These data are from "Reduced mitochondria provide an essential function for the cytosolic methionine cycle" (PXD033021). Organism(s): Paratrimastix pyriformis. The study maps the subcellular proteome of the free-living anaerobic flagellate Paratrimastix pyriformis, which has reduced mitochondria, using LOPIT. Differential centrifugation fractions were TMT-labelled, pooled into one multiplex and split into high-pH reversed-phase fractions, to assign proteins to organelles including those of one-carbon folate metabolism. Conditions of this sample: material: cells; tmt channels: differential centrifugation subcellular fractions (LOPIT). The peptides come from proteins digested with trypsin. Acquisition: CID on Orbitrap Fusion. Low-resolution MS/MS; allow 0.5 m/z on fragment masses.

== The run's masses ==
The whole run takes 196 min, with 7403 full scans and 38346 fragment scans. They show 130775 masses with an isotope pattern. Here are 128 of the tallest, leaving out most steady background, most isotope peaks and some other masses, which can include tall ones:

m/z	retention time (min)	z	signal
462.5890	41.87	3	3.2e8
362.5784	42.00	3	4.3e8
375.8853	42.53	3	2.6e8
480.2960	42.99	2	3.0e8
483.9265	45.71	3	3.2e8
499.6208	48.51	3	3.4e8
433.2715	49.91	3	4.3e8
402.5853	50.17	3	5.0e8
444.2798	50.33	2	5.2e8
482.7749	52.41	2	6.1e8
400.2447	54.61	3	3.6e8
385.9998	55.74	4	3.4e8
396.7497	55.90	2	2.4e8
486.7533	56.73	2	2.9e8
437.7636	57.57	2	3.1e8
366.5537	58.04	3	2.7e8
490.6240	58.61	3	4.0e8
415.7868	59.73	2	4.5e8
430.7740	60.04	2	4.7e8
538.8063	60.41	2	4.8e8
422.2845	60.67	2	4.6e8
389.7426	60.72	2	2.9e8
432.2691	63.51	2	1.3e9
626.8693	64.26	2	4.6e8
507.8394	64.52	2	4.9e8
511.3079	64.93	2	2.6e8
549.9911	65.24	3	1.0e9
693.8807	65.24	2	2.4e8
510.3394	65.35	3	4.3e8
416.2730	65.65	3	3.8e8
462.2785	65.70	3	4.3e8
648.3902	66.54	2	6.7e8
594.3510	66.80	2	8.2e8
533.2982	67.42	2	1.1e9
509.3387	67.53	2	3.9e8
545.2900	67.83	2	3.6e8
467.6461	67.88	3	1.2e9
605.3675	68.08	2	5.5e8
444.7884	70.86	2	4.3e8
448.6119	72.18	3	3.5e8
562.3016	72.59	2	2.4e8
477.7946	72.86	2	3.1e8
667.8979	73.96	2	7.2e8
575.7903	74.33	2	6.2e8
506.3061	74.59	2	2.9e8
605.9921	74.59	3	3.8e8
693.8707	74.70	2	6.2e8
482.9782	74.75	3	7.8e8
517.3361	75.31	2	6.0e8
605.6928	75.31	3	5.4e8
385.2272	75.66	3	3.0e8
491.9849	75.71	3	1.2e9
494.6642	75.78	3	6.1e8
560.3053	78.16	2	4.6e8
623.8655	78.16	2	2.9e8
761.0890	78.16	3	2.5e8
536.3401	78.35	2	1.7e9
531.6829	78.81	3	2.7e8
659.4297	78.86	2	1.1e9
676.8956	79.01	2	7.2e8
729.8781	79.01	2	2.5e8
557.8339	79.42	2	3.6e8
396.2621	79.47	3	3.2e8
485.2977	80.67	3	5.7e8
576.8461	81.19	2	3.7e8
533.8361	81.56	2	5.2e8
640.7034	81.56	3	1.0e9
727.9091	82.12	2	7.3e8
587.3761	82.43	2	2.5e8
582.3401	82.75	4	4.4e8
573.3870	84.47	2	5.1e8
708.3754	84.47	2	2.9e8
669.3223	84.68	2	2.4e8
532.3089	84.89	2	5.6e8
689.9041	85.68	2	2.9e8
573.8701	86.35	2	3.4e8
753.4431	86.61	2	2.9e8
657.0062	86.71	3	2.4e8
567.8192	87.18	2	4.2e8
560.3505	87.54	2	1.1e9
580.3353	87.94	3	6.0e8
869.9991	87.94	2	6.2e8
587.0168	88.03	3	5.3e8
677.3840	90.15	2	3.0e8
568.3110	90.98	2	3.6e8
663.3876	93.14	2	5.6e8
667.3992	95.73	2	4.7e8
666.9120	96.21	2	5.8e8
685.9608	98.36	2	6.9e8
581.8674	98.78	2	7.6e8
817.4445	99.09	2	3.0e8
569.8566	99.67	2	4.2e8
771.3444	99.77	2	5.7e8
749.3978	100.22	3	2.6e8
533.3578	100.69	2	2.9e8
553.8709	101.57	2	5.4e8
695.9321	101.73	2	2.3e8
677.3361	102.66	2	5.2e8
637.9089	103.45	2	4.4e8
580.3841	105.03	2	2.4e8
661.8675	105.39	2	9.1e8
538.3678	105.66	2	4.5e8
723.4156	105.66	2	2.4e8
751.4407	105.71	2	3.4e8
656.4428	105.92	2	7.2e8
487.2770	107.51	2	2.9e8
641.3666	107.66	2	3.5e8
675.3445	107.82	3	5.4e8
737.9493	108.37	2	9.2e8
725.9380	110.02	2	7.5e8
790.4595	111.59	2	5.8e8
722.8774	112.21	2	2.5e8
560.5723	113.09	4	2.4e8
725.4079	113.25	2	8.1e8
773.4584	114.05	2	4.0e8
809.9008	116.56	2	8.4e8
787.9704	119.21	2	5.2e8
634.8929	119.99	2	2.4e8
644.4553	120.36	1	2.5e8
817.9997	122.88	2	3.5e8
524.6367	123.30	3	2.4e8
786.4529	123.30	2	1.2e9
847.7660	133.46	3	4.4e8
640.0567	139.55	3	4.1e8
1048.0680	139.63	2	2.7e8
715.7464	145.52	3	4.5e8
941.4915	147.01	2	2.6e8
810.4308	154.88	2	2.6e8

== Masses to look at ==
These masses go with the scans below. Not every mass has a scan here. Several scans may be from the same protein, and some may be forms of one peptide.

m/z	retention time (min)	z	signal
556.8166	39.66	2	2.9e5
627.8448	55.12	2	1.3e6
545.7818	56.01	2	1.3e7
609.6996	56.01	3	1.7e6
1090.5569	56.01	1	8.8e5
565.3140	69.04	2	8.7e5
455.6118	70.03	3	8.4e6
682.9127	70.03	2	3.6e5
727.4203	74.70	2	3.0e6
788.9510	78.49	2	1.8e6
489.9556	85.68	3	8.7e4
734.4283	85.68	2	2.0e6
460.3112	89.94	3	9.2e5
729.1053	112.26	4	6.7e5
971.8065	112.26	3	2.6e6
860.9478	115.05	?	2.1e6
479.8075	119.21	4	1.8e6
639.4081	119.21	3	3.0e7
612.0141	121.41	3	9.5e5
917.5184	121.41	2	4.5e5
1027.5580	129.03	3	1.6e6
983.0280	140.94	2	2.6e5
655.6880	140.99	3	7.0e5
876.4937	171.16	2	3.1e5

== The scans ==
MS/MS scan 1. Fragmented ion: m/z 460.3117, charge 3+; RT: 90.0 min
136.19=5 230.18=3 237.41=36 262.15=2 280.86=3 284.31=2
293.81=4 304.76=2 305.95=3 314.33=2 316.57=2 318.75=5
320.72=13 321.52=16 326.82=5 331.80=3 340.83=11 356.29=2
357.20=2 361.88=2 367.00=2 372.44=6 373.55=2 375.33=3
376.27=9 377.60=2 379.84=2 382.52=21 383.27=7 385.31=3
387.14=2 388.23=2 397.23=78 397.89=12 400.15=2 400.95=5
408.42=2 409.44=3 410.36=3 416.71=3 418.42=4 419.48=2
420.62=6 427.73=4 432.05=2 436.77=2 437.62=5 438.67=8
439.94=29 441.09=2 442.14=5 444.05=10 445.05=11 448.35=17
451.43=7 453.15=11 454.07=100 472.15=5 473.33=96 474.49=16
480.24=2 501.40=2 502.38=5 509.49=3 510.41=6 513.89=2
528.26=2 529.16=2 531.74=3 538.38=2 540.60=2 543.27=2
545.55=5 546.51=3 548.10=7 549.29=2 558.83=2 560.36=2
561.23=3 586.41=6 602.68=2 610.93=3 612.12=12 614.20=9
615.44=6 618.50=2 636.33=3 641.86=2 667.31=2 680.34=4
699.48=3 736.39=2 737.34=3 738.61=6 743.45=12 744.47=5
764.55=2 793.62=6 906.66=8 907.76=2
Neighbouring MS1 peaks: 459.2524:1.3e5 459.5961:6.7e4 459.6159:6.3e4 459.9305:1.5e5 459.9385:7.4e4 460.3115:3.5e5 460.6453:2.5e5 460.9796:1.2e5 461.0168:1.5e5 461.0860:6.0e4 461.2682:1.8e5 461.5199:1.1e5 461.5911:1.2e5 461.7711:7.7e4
Shortlist:
1. [TMT6plex]-IHSILLPK[TMT6plex] | secure
Ions assigned: b6(2+) = 454.07, y2 = 473.33, b5(2+) = 397.23, y2(2+) = 237.41, y2 iso1 = 474.49, b4(2+) = 340.83, b6-H2O(2+) = 445.05, y1 = 376.27, b6 = 906.66, b5 = 793.62, y3 = 586.41, b4 = 680.34, y4 = 699.48, b6 iso1 = 907.76

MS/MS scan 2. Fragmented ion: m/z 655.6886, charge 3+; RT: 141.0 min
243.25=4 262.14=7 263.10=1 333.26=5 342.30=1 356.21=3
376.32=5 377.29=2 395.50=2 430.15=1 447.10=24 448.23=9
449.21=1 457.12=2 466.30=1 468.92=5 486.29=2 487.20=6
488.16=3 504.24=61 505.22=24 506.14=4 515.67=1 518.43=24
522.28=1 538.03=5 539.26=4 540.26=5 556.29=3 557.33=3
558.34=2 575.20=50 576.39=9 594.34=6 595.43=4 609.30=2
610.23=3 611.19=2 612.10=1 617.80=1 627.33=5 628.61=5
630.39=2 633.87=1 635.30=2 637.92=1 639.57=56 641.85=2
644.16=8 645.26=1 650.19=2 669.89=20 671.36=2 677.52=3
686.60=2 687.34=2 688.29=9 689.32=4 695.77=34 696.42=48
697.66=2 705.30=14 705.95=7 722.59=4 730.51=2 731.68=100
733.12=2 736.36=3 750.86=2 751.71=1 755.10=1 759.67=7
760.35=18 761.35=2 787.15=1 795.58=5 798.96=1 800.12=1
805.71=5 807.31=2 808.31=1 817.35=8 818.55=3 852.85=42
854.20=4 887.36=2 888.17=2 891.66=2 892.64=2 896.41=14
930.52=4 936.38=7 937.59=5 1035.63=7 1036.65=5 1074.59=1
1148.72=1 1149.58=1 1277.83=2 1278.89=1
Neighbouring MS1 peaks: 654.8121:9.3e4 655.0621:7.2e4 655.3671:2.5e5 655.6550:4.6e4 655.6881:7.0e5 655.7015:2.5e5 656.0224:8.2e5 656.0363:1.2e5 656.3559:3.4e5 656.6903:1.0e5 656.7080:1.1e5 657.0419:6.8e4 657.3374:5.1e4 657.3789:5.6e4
Shortlist:
1. [TMT6plex]-EYLTAEVLELAGNASR | secure
Ions assigned: b11(2+) = 731.68, y5 = 504.24, b9(2+) = 639.57, y6 = 575.20, b14(2+) = 852.85, b10(2+) = 695.77, y4 = 447.10, b7(2+) = 518.43, y5 iso1 = 505.22, b12(2+) = 760.35, b15(2+) = 896.41, y7 = 688.29, y4 iso1 = 448.23, y6 iso1 = 576.39, y8 = 817.35, y2 = 262.14, b6 = 936.38, b7 = 1035.63, y5-NH3 = 487.20, b7 iso1 = 1036.65, y3 = 333.26, y7 iso1 = 689.32, y9 = 930.52, b4 = 736.36, y8 iso1 = 818.55, b12-H2O(2+) = 750.86

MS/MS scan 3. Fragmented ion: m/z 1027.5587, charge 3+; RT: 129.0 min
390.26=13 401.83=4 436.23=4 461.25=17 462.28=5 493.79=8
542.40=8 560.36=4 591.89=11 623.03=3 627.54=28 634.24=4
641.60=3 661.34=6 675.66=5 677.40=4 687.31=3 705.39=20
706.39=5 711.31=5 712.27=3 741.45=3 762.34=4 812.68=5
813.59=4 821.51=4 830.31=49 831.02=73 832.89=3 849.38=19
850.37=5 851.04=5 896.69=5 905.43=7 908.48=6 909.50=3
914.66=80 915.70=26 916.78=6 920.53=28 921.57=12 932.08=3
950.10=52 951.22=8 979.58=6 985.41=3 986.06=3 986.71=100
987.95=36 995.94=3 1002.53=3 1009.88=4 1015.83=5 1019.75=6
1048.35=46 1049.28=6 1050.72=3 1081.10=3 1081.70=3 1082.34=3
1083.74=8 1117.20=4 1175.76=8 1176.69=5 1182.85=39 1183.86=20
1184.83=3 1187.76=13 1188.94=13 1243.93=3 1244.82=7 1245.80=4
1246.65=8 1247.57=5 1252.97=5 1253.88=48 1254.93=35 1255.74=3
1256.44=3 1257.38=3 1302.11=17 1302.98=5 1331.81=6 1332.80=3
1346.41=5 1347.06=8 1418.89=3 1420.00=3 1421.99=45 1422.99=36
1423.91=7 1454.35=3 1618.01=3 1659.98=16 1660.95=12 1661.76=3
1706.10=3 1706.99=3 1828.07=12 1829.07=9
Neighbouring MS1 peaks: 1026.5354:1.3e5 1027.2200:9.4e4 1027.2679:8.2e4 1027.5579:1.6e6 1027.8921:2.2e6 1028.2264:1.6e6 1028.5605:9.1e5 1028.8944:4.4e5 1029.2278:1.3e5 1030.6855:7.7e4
Shortlist: unidentified

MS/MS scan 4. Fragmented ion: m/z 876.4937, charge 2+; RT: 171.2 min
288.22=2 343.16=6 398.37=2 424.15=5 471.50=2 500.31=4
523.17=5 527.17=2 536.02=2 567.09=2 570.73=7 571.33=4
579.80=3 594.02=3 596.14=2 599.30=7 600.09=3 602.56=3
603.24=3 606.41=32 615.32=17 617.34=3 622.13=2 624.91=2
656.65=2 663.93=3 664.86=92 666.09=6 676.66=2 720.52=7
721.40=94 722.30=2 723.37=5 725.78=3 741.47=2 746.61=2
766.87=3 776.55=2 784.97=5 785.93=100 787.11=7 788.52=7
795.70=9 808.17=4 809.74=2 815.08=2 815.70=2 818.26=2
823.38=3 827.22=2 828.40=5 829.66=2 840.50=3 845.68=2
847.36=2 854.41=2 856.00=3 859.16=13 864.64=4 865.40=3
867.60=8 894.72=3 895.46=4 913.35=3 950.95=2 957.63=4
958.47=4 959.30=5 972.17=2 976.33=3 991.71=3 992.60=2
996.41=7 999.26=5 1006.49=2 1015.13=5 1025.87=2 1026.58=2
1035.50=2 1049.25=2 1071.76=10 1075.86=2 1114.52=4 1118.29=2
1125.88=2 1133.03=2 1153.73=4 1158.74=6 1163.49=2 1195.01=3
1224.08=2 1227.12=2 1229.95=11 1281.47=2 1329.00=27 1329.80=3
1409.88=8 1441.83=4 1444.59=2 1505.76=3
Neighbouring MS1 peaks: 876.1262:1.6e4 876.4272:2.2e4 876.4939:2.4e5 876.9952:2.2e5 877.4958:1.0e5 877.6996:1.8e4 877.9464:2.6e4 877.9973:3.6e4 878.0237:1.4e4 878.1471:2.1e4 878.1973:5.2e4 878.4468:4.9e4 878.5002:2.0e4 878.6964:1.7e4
Shortlist:
1. [TMT6plex]-IGAGAPVYLSAVLEY | probable
Ions assigned: b12 = 1329.00, b11 = 1229.95, b9 = 1071.76, b7 = 795.70, y14 = 1409.88, b10 = 1158.74, y10 = 1153.73, y8 = 957.63, b13 = 1441.83, y7-H2O = 776.55, b3 = 471.50

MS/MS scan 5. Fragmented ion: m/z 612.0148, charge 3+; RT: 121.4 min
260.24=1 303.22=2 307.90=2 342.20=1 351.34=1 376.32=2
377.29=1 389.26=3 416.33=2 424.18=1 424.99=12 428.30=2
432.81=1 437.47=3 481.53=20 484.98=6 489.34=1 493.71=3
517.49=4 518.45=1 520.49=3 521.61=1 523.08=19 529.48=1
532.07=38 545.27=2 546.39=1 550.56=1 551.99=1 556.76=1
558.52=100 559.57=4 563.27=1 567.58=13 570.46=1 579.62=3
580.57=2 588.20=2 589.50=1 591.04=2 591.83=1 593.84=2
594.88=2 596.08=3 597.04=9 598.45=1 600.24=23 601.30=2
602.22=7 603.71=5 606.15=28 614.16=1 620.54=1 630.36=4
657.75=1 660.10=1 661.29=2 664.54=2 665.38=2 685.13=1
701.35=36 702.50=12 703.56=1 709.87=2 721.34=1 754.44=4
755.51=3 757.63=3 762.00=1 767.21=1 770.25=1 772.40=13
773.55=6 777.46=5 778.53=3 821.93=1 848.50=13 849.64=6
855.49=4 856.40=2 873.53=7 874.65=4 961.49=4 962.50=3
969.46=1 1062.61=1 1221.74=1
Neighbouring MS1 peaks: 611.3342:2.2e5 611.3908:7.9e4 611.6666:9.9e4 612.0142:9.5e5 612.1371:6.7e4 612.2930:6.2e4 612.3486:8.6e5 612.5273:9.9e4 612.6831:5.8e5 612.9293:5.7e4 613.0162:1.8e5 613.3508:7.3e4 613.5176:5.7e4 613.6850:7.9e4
Shortlist:
1. [TMT6plex]-TGELFALTASPTLQR | secure
Ions assigned: b9-H2O(2+) = 558.52, b8(2+) = 532.07, y6 = 701.35, prec-H2O(3+) = 606.15, b7(2+) = 481.53, b8-H2O(2+) = 523.08, y7 = 772.40, b9(2+) = 567.58, b6 = 848.50, b6(2+) = 424.99, y6 iso1 = 702.50, y8 = 873.53, b6 iso1 = 849.64, y7 iso1 = 773.55, b5 = 777.46, y7-H2O = 754.44, b7 = 961.49, y8 iso1 = 874.65, y8-H2O = 855.49, b4 = 630.36, y9(2+) = 493.71, y8(2+) = 437.47, b7 iso1 = 962.50, b5 iso1 = 778.53, y11-H2O(2+) = 593.84, y8-H2O iso1 = 856.40

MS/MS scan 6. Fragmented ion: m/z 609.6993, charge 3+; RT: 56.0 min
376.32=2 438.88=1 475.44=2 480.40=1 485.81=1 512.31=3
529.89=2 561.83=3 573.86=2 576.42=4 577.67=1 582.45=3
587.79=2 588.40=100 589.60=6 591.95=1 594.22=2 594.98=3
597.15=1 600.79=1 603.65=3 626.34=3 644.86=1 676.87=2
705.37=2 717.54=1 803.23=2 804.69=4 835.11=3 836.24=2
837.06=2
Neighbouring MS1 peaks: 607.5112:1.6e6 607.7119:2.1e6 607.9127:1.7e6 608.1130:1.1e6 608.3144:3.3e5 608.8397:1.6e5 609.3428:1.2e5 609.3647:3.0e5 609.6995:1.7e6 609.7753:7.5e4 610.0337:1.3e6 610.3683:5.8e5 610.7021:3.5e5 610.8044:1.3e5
Shortlist:
1. [TMT6plex]-K[TMT6plex]TSTM[Oxidation]VETVK[TMT6plex] | probable
Ions assigned: y5 = 804.69, y3 = 576.42, b5(2+) = 512.31, b7(2+) = 626.34, y1 = 376.32, y4 = 705.37

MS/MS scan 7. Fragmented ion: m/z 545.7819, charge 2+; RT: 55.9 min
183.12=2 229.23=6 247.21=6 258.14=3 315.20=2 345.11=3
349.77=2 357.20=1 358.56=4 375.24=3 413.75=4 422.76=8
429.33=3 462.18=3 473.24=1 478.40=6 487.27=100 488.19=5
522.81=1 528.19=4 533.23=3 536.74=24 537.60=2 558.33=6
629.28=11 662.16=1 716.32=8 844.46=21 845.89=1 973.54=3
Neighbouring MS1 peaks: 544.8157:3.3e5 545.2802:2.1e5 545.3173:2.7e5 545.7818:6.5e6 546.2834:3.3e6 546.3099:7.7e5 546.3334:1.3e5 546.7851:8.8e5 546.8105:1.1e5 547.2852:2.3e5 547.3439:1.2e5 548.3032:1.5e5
Shortlist:
1. [TMT6plex]-GAAEASQEV | secure
Ions assigned: prec-H2O(2+) = 536.74, b7 = 844.46, b5 = 629.28, y2-H2O = 229.23, b4 = 558.33, y2 = 247.21, y4 = 462.18, b8 = 973.54, y5 = 533.23, y3 = 375.24, b3 = 429.33

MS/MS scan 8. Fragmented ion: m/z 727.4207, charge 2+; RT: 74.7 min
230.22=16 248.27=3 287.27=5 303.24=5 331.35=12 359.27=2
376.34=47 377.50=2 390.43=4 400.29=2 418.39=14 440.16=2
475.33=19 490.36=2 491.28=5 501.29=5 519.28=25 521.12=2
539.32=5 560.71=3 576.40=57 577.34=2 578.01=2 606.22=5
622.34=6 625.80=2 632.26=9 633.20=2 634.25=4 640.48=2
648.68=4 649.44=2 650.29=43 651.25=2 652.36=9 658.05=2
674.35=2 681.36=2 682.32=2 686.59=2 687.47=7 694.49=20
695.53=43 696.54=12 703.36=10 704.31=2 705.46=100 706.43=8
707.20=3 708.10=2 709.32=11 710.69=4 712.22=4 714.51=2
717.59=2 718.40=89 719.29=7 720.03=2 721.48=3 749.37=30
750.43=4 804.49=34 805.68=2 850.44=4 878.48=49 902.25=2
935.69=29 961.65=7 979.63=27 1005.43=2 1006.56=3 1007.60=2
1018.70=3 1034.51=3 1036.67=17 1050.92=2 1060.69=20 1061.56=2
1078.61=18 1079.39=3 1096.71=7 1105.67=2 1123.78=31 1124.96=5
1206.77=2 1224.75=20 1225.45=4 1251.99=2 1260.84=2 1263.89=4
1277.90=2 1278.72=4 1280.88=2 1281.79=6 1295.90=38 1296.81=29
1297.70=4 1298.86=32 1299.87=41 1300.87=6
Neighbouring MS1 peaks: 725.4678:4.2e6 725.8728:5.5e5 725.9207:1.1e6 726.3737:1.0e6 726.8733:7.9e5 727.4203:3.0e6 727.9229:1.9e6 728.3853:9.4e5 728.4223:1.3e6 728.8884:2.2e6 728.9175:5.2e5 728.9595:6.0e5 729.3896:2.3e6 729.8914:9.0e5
Relative to scan 6, the neutral mass is about 373.25 Da lighter. Shared peaks include that scan's y1, y3, y4 and y5.
Shortlist:
1. [TMT6plex]-TSTMVETVK[TMT6plex] | secure
Ions assigned: y4 = 705.46, prec-H2O(2+) = 718.40, y3 = 576.40, b6 = 878.48, y1 = 376.34, b4 = 650.29, y5 = 804.49, y8 = 1123.78, b5 = 749.37, y6 = 935.69, b7 = 979.63, b3 = 519.28, b8-H2O = 1060.69, y2 = 475.33, b8 = 1078.61, y7 = 1036.67, b2 = 418.39, b1 = 331.35, b4-H2O = 632.26, y4 iso1 = 706.43, b7-H2O = 961.65, y4-H2O = 687.47, a4 = 622.34, y8 iso1 = 1124.96, b3-H2O = 501.29, a3 = 491.28, a1 = 303.24, a2 = 390.43, b5 iso1 = 750.43, a6 = 850.44, y7-H2O = 1018.70, a5 = 721.48, y3 iso1 = 577.34, b4-H2O iso1 = 633.20, b4 iso1 = 651.25, b2-H2O = 400.29, y1-NH3 = 359.27, y1 iso1 = 377.50, y5 iso1 = 805.68, b8-H2O iso1 = 1061.56

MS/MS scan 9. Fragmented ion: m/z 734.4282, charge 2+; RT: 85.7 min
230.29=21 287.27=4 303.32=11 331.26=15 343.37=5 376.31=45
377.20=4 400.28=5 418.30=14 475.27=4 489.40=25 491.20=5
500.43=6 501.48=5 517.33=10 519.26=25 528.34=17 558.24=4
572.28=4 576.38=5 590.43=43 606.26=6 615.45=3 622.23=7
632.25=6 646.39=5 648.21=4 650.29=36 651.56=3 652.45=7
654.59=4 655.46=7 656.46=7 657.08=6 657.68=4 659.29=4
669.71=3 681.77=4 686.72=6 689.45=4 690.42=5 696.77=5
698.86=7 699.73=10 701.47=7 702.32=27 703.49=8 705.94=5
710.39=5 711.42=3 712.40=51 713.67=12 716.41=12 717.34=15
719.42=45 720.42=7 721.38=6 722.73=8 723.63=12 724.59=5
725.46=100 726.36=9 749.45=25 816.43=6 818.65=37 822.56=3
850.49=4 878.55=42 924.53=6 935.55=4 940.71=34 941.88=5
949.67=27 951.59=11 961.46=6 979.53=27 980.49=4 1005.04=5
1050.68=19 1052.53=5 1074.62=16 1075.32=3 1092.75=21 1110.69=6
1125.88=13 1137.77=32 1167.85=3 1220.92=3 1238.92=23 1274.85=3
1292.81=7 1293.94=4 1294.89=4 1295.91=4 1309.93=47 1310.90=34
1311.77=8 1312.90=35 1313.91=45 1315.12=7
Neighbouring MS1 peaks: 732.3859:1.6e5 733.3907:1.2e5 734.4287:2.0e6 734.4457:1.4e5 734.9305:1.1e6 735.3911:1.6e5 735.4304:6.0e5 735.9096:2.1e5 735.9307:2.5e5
Shortlist:
1. [TMT6plex]-TSTMVETLK[TMT6plex] | secure
Ions assigned: prec-H2O(2+) = 725.46, y4 = 719.42, y1 = 376.31, y3 = 590.43, b6 = 878.55, y5 = 818.65, b4 = 650.29, y8 = 1137.77, y6 = 949.67, b7 = 979.53, b3 = 519.26, b5 = 749.45, y2 = 489.40, b8 = 1092.75, y7 = 1050.68, b8-H2O = 1074.62, b1 = 331.26, b2 = 418.30, a1 = 303.32, a7 = 951.59, y4 iso1 = 720.42, y4-H2O = 701.47, b7-H2O = 961.46, b2-H2O = 400.28, a3 = 491.20, b7 iso1 = 980.49, y1 iso1 = 377.20

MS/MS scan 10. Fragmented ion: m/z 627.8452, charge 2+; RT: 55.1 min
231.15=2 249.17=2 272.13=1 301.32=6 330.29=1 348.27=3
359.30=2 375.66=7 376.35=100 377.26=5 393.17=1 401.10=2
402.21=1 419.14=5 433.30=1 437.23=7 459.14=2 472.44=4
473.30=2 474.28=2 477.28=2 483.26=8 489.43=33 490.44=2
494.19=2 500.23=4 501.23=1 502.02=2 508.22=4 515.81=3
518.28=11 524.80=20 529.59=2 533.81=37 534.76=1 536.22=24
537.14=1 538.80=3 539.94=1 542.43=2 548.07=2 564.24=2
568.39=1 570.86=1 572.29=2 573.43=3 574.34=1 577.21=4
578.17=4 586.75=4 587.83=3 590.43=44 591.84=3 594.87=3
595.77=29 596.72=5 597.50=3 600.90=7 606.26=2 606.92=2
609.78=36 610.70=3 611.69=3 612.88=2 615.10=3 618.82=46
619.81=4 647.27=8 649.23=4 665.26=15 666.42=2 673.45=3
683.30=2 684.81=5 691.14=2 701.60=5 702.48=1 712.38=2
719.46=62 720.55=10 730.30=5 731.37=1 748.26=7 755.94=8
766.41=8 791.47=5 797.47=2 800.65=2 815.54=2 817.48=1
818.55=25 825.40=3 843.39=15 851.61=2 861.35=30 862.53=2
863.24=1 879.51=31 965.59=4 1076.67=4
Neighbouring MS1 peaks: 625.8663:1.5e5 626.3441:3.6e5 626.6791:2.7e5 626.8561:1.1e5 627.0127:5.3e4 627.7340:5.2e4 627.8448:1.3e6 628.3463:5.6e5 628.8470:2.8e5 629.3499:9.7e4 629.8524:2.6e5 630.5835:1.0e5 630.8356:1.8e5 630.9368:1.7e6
Compared with scan 9, the neutral mass is about 213.17 Da lighter. The peaks in common include that scan's y1, y2, y3, y4 and y5. Shifted by that mass: that scan's b4 to 437.23, b5 to 536.22, b6 to 665.26, b7 to 766.41, b8 to 879.51.
Shortlist:
1. TSTM[Oxidation]VETLK[TMT6plex] | secure
Ions assigned: y1 = 376.35, y4 = 719.46, prec-H2O(2+) = 618.82, y3 = 590.43, y7(2+) = 533.81, y2 = 489.43, b8 = 879.51, b8-H2O = 861.35, y5 = 818.55, b5 = 536.22, y7-H2O(2+) = 524.80, b6 = 665.26, b5-H2O = 518.28, y4 iso1 = 720.55, b7 = 766.41, b6-H2O = 647.27, b4 = 437.23, b4-H2O = 419.14, y1 iso1 = 377.26, y6 = 965.59, y2-NH3 = 472.44, y3-NH3 = 573.43, b8-H2O iso1 = 862.53, y2 iso1 = 490.44, y2-NH3 iso1 = 473.30, b6 iso1 = 666.42, b5 iso1 = 537.14, y3-NH3 iso1 = 574.34

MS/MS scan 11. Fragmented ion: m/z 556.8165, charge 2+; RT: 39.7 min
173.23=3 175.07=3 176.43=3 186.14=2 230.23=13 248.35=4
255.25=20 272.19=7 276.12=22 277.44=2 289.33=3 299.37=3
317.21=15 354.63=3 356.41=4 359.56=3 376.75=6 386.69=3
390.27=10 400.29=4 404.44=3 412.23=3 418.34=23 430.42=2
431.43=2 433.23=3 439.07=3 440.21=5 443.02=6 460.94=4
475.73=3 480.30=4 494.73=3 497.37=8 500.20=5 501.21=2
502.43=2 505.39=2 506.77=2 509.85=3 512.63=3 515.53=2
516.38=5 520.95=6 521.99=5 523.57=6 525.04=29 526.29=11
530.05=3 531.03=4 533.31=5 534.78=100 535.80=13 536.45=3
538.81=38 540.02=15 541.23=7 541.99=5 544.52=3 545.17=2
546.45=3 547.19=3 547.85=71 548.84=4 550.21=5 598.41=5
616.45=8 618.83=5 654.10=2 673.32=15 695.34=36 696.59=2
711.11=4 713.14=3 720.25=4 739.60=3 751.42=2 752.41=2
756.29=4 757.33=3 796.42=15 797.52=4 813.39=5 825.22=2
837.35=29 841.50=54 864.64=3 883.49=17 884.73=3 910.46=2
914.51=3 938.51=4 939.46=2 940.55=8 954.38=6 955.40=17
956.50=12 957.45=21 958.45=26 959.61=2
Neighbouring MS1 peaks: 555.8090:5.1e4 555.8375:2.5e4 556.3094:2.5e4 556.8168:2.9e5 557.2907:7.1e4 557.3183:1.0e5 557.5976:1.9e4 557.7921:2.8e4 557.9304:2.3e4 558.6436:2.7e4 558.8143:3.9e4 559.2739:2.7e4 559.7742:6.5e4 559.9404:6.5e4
Shortlist:
1. [TMT6plex]-STPTGPAPR | probable
Ions assigned: prec-H2O(2+) = 547.85, b7 = 841.50, y7 = 695.34, b2 = 418.34, y2-NH3 = 255.25, y8 = 796.42, b1 = 317.21, b5 = 673.32, a2 = 390.27, b4 = 616.45, y2 = 272.19, y4 = 440.21, b8 = 938.51, y5-NH3 = 480.30, b2-H2O = 400.29, y8 iso1 = 797.52, y1 = 175.07, b6-H2O = 752.41, b8 iso1 = 939.46

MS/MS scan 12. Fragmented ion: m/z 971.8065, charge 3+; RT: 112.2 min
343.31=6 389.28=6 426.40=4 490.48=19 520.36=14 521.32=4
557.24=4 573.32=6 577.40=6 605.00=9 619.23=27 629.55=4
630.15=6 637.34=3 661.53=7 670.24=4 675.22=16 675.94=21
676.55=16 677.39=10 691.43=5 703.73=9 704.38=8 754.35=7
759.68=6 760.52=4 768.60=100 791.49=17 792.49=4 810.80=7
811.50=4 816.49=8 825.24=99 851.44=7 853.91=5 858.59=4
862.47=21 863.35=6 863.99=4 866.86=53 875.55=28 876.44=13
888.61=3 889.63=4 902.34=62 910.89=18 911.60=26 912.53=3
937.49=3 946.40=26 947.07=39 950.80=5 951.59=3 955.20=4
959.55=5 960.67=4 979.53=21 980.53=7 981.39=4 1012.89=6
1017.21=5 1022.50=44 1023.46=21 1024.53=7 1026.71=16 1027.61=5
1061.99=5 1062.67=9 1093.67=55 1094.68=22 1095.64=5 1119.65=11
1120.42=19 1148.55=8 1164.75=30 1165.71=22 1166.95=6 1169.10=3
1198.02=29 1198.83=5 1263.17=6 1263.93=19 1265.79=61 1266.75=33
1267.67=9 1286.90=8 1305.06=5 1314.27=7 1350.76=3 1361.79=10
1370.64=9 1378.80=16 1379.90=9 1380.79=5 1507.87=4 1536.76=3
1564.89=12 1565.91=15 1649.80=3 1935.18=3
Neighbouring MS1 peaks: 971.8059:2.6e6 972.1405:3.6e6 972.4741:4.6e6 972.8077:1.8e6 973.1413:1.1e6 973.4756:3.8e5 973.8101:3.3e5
Shortlist:
1. [TMT6plex]-LPHNC[Carbamidomethyl]QPC[Carbamidomethyl]LGEITAAC[Carbamidomethyl]ADGVMTIR | secure
Ions assigned: b11(2+) = 768.60, b12(2+) = 825.24, b14-H2O(2+) or b14-NH3(2+) = 902.34, y12 = 1265.79, y10 = 1093.67, b13-H2O(2+) or b13-NH3(2+) = 866.86, y9 = 1022.50, y12 iso1 = 1266.75, y11 = 1164.75, b20(2+) = 1198.02, b13(2+) = 875.55, y5 or b8(2+) = 619.23, b15(2+) = 946.40, y10 iso1 = 1094.68, y11 iso1 = 1165.71, y9 iso1 = 1023.46, b6 = 979.53, y8 = 862.47, b6(2+) = 490.48, y7 = 791.49, b9(2+) = 675.22, y6 = 676.55, y13 = 1378.80, b16(2+) = 1026.71, y4 = 520.36, y15 = 1564.89, b18(2+) = 1119.65, b23(2+) = 1370.64, b10(2+) = 703.73, y13 iso1 = 1379.90, b6 iso1 = 980.53, b5 = 851.44, y14(2+) = 754.35, b1 = 343.31, y8 iso1 = 863.35, y3 = 389.28, b3 = 577.40, b21(2+) = 1263.17, b17(2+) = 1061.99, b4 = 691.43, y4 iso1 = 521.32, b5(2+) = 426.40, y7 iso1 = 792.49, y21(2+) = 1169.10

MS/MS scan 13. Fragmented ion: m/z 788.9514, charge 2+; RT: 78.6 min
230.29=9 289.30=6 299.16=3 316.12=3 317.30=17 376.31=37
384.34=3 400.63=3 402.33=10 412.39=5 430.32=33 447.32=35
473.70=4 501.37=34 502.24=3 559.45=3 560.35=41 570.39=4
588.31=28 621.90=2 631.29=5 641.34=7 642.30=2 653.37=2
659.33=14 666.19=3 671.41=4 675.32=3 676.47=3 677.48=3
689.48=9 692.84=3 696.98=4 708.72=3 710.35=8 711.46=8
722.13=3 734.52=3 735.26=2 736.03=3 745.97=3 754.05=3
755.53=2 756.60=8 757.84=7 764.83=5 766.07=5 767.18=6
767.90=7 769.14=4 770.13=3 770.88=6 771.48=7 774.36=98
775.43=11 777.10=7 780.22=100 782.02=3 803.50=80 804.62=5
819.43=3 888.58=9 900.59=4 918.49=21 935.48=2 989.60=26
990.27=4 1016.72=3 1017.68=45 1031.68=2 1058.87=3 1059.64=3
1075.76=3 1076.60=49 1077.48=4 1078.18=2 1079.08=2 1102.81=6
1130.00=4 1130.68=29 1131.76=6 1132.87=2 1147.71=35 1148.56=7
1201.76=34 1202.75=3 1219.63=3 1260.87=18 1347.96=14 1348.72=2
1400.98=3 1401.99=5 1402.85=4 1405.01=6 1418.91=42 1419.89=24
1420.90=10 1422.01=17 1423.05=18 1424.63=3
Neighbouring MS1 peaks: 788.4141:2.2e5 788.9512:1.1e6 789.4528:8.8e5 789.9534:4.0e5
Shortlist:
1. [TMT6plex]-SLASADNEIAK[TMT6plex] | secure
Ions assigned: prec-H2O(2+) = 780.22, b6 = 774.36, y5 = 803.50, y8 = 1076.60, b8 = 1017.68, y3 = 560.35, y1 = 376.31, y9 = 1147.71, y2 = 447.32, b3 = 501.37, b10 = 1201.76, b2 = 430.32, b9 = 1130.68, b4 = 588.31, y7 = 989.60, y6 = 918.49, y10 = 1260.87, b1 = 317.30, b5 = 659.33, b6 iso1 = 775.43, a2 = 402.33, b7 = 888.58, y4 = 689.48, b6-H2O = 756.60, y9 iso1 = 1148.56, b5-H2O = 641.34, a1 = 289.30, b9 iso1 = 1131.76, y5 iso1 = 804.62, b2-H2O = 412.39, b4-H2O = 570.39, y4-H2O = 671.41, y6-H2O = 900.59, y8 iso1 = 1077.48, b3 iso1 = 502.24, b10 iso1 = 1202.75, b5-H2O iso1 = 642.30

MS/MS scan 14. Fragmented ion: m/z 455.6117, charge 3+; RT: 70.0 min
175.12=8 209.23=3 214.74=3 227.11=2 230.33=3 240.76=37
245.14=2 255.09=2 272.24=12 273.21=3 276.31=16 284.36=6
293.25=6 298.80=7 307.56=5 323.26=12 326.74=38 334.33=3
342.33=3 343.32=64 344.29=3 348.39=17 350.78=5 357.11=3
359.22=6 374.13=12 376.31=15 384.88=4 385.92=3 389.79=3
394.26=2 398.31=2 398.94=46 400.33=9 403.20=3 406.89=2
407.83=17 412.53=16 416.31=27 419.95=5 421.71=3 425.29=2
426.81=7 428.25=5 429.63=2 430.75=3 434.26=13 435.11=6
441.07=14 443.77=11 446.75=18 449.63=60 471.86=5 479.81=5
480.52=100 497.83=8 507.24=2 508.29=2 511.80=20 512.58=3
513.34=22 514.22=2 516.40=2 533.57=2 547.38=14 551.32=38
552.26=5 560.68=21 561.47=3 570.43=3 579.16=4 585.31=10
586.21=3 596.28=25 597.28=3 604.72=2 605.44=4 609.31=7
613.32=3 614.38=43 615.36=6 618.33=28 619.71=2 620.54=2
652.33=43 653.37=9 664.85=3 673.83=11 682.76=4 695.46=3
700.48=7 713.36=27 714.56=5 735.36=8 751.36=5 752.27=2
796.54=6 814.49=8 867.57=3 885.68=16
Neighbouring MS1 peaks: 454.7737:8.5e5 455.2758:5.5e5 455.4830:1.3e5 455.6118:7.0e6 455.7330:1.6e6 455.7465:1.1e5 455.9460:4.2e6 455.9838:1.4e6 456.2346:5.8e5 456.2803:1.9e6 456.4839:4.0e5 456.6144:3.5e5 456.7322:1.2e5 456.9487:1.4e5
Shortlist:
1. [TMT6plex]-GLLTVTAHAPR | secure
Ions assigned: y4 = 480.52, y3 = 343.32, prec-H2O(3+) = 449.63, b6-H2O(2+) = 398.94, y6 = 652.33, b4 = 614.38, y5 = 551.32, y6(2+) = 326.74, y4(2+) = 240.76, b5 = 713.36, b10(2+) or b4-H2O = 596.28, b3 = 513.34, b8(2+) = 511.80, b6(2+) = 407.83, b5-H2O(2+) = 348.39, y5(2+) = 276.31, b7 = 885.68, y7(2+) = 376.31, b9(2+) = 547.38, b7-H2O(2+) = 434.26, y2 = 272.24, b7(2+) = 443.77, y6 iso1 = 653.37, b2 = 400.33, y1 = 175.12, b6 = 814.49, b4 iso1 = 615.36, y7 = 751.36, y5 iso1 = 552.26, b3 iso1 = 514.22, y7 iso1 = 752.27

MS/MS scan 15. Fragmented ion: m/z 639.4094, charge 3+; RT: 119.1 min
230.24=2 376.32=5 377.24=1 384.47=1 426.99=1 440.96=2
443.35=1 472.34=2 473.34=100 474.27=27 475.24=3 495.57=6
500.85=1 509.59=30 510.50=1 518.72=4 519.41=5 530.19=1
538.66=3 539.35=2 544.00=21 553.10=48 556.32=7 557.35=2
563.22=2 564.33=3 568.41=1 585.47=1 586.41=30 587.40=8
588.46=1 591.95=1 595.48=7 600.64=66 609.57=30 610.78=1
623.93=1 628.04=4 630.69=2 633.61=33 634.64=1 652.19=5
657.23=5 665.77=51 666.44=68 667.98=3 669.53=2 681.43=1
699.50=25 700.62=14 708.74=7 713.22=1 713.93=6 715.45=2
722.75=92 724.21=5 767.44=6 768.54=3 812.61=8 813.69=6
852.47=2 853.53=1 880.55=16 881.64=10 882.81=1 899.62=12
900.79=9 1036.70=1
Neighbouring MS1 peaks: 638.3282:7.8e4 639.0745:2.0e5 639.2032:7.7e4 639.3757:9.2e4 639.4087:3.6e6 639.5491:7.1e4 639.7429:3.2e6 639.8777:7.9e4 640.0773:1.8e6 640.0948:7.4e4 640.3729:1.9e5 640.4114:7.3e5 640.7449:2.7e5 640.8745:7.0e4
Against scan 1, the neutral mass is about 537.29 Da heavier. Shared peaks include that scan's y1, y2, y3 and y4. Moved by the same mass, divided by the ion's charge: scan 1's b4(2+) to 609.57 (b10(2+) here), b5(2+) to 665.77 (b11(2+) here), b6(2+) to 722.75 (b12(2+) here).
Shortlist:
1. [TMT6plex]-GGVLPNIHSILLPK[TMT6plex] | secure
Ions assigned: y2 = 473.34, b12(2+) = 722.75, b11(2+) = 665.77, b9(2+) = 553.10, prec-H2O(3+) = 633.61, b8(2+) = 509.59, y3 = 586.41, b10(2+) = 609.57, y2 iso1 = 474.27, y4 = 699.50, b9-H2O(2+) or y13(3+) = 544.00, b7 = 880.55, y4 iso1 = 700.62, y6 = 899.62, y5 = 812.61, y3 iso1 = 587.40, b4 = 556.32, b6 = 767.44, y1 = 376.32, b6 iso1 = 768.54, b7(2+) = 440.96, b4 iso1 = 557.35, y7 = 1036.70, y1 iso1 = 377.24

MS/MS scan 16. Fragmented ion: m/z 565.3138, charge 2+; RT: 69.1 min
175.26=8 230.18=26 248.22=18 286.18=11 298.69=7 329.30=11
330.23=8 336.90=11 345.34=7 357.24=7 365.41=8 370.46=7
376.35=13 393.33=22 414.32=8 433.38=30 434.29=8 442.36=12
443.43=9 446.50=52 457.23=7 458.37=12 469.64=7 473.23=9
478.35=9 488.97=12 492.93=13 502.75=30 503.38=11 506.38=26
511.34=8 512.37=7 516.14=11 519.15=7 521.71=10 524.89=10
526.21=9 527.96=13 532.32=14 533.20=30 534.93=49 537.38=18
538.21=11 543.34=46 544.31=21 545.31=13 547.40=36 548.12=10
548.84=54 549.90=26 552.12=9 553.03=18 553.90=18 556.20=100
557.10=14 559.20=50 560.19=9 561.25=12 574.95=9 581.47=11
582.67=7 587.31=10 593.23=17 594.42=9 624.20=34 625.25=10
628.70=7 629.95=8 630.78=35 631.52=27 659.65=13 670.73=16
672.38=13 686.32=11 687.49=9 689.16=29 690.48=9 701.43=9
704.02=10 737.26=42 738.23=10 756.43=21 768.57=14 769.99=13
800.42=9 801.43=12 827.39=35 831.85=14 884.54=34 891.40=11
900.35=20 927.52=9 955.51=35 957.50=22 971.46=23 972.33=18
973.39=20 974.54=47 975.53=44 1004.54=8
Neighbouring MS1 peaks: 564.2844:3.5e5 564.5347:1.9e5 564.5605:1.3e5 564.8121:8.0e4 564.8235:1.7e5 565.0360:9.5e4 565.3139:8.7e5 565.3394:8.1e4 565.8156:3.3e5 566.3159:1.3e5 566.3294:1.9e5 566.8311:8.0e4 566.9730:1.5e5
Shortlist:
1. [TMT6plex]-YLSYAGAR | probable
Ions assigned: prec-H2O(2+) = 556.20, y7 = 737.26, b5 = 827.39, b7 = 955.51, b6 = 884.54, y6 = 624.20, b2 = 506.38, b1 = 393.33, b4 = 756.43, y5 = 537.38, b3 = 593.23, y6 iso1 = 625.25, y7 iso1 = 738.23, a2 = 478.35, a1 = 365.41, y1 = 175.26, y5-H2O = 519.15, y4-NH3 = 357.24

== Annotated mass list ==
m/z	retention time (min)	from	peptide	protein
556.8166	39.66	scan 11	[TMT6plex]-STPTGPAPR	Alkylbase DNA N-glycosylase (A0ABQ8UIN2)
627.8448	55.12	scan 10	TSTM[Oxidation]VETLK[TMT6plex]	a variant or close relative of Histone H2A (A0ABQ8UQ26)
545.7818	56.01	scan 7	[TMT6plex]-GAAEASQEV	Histone H2A (A0ABQ8UQ26)
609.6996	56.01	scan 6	[TMT6plex]-K[TMT6plex]TSTM[Oxidation]VETVK[TMT6plex]	Histone H2A (A0ABQ8UQ26)
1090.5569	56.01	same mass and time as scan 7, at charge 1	[TMT6plex]-GAAEASQEV	Histone H2A (A0ABQ8UQ26)
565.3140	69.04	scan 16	[TMT6plex]-YLSYAGAR	Alkylbase DNA N-glycosylase (A0ABQ8UIN2)
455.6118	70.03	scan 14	[TMT6plex]-GLLTVTAHAPR	SHSP domain-containing protein (A0ABQ8U9Q4)
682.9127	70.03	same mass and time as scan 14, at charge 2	[TMT6plex]-GLLTVTAHAPR	SHSP domain-containing protein (A0ABQ8U9Q4)
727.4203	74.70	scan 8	[TMT6plex]-TSTMVETVK[TMT6plex]	Histone H2A (A0ABQ8UQ26)
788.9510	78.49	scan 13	[TMT6plex]-SLASADNEIAK[TMT6plex]	Vacuolar-sorting protein 54 (A0ABQ8URH0)
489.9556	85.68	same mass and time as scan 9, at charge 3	[TMT6plex]-TSTMVETLK[TMT6plex]	a variant or close relative of Histone H2A (A0ABQ8UQ26)
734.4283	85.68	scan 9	[TMT6plex]-TSTMVETLK[TMT6plex]	a variant or close relative of Histone H2A (A0ABQ8UQ26)
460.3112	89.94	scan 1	[TMT6plex]-IHSILLPK[TMT6plex]	Histone H2A (A0ABQ8UQ26)
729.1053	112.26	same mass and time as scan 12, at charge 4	[TMT6plex]-LPHNC[Carbamidomethyl]QPC[Carbamidomethyl]LGEITAAC[Carbamidomethyl]ADGVMTIR	SHSP domain-containing protein (A0ABQ8U9Q4)
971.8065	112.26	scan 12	[TMT6plex]-LPHNC[Carbamidomethyl]QPC[Carbamidomethyl]LGEITAAC[Carbamidomethyl]ADGVMTIR	SHSP domain-containing protein (A0ABQ8U9Q4)
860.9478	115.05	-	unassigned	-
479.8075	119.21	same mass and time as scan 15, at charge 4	[TMT6plex]-GGVLPNIHSILLPK[TMT6plex]	Histone H2A (A0ABQ8UQ26)
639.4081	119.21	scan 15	[TMT6plex]-GGVLPNIHSILLPK[TMT6plex]	Histone H2A (A0ABQ8UQ26)
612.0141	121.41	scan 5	[TMT6plex]-TGELFALTASPTLQR	Vacuolar-sorting protein 54 (A0ABQ8URH0)
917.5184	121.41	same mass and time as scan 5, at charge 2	[TMT6plex]-TGELFALTASPTLQR	Vacuolar-sorting protein 54 (A0ABQ8URH0)
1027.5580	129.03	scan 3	unassigned	-
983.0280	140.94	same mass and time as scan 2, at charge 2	[TMT6plex]-EYLTAEVLELAGNASR	Histone H2A (A0ABQ8UQ26)
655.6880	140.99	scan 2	[TMT6plex]-EYLTAEVLELAGNASR	Histone H2A (A0ABQ8UQ26)
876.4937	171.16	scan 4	[TMT6plex]-IGAGAPVYLSAVLEY	Histone H2A (A0ABQ8UQ26)

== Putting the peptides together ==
- Scans 1, 2, 4, 6, 7, 8, 9, 10 and 15: 8 peptides of Histone H2A (PAPYR_2295, A0ABQ8UQ26) or of its close relatives.
- Scans 5 and 13: 2 peptides of Vacuolar-sorting protein 54 (PAPYR_1858, A0ABQ8URH0). These scans cover residues 1287-1297 and 1666-1680 of its 2316 residues.
- Scans 11 and 16: 2 peptides of Alkylbase DNA N-glycosylase (PAPYR_5152, A0ABQ8UIN2). These scans cover residues 39-47 and 145-152 of its 713 residues.
- Scans 12 and 14: 2 peptides of SHSP domain-containing protein (PAPYR_8866, A0ABQ8U9Q4). These scans cover residues 234-244 and 255-278 of its 293 residues.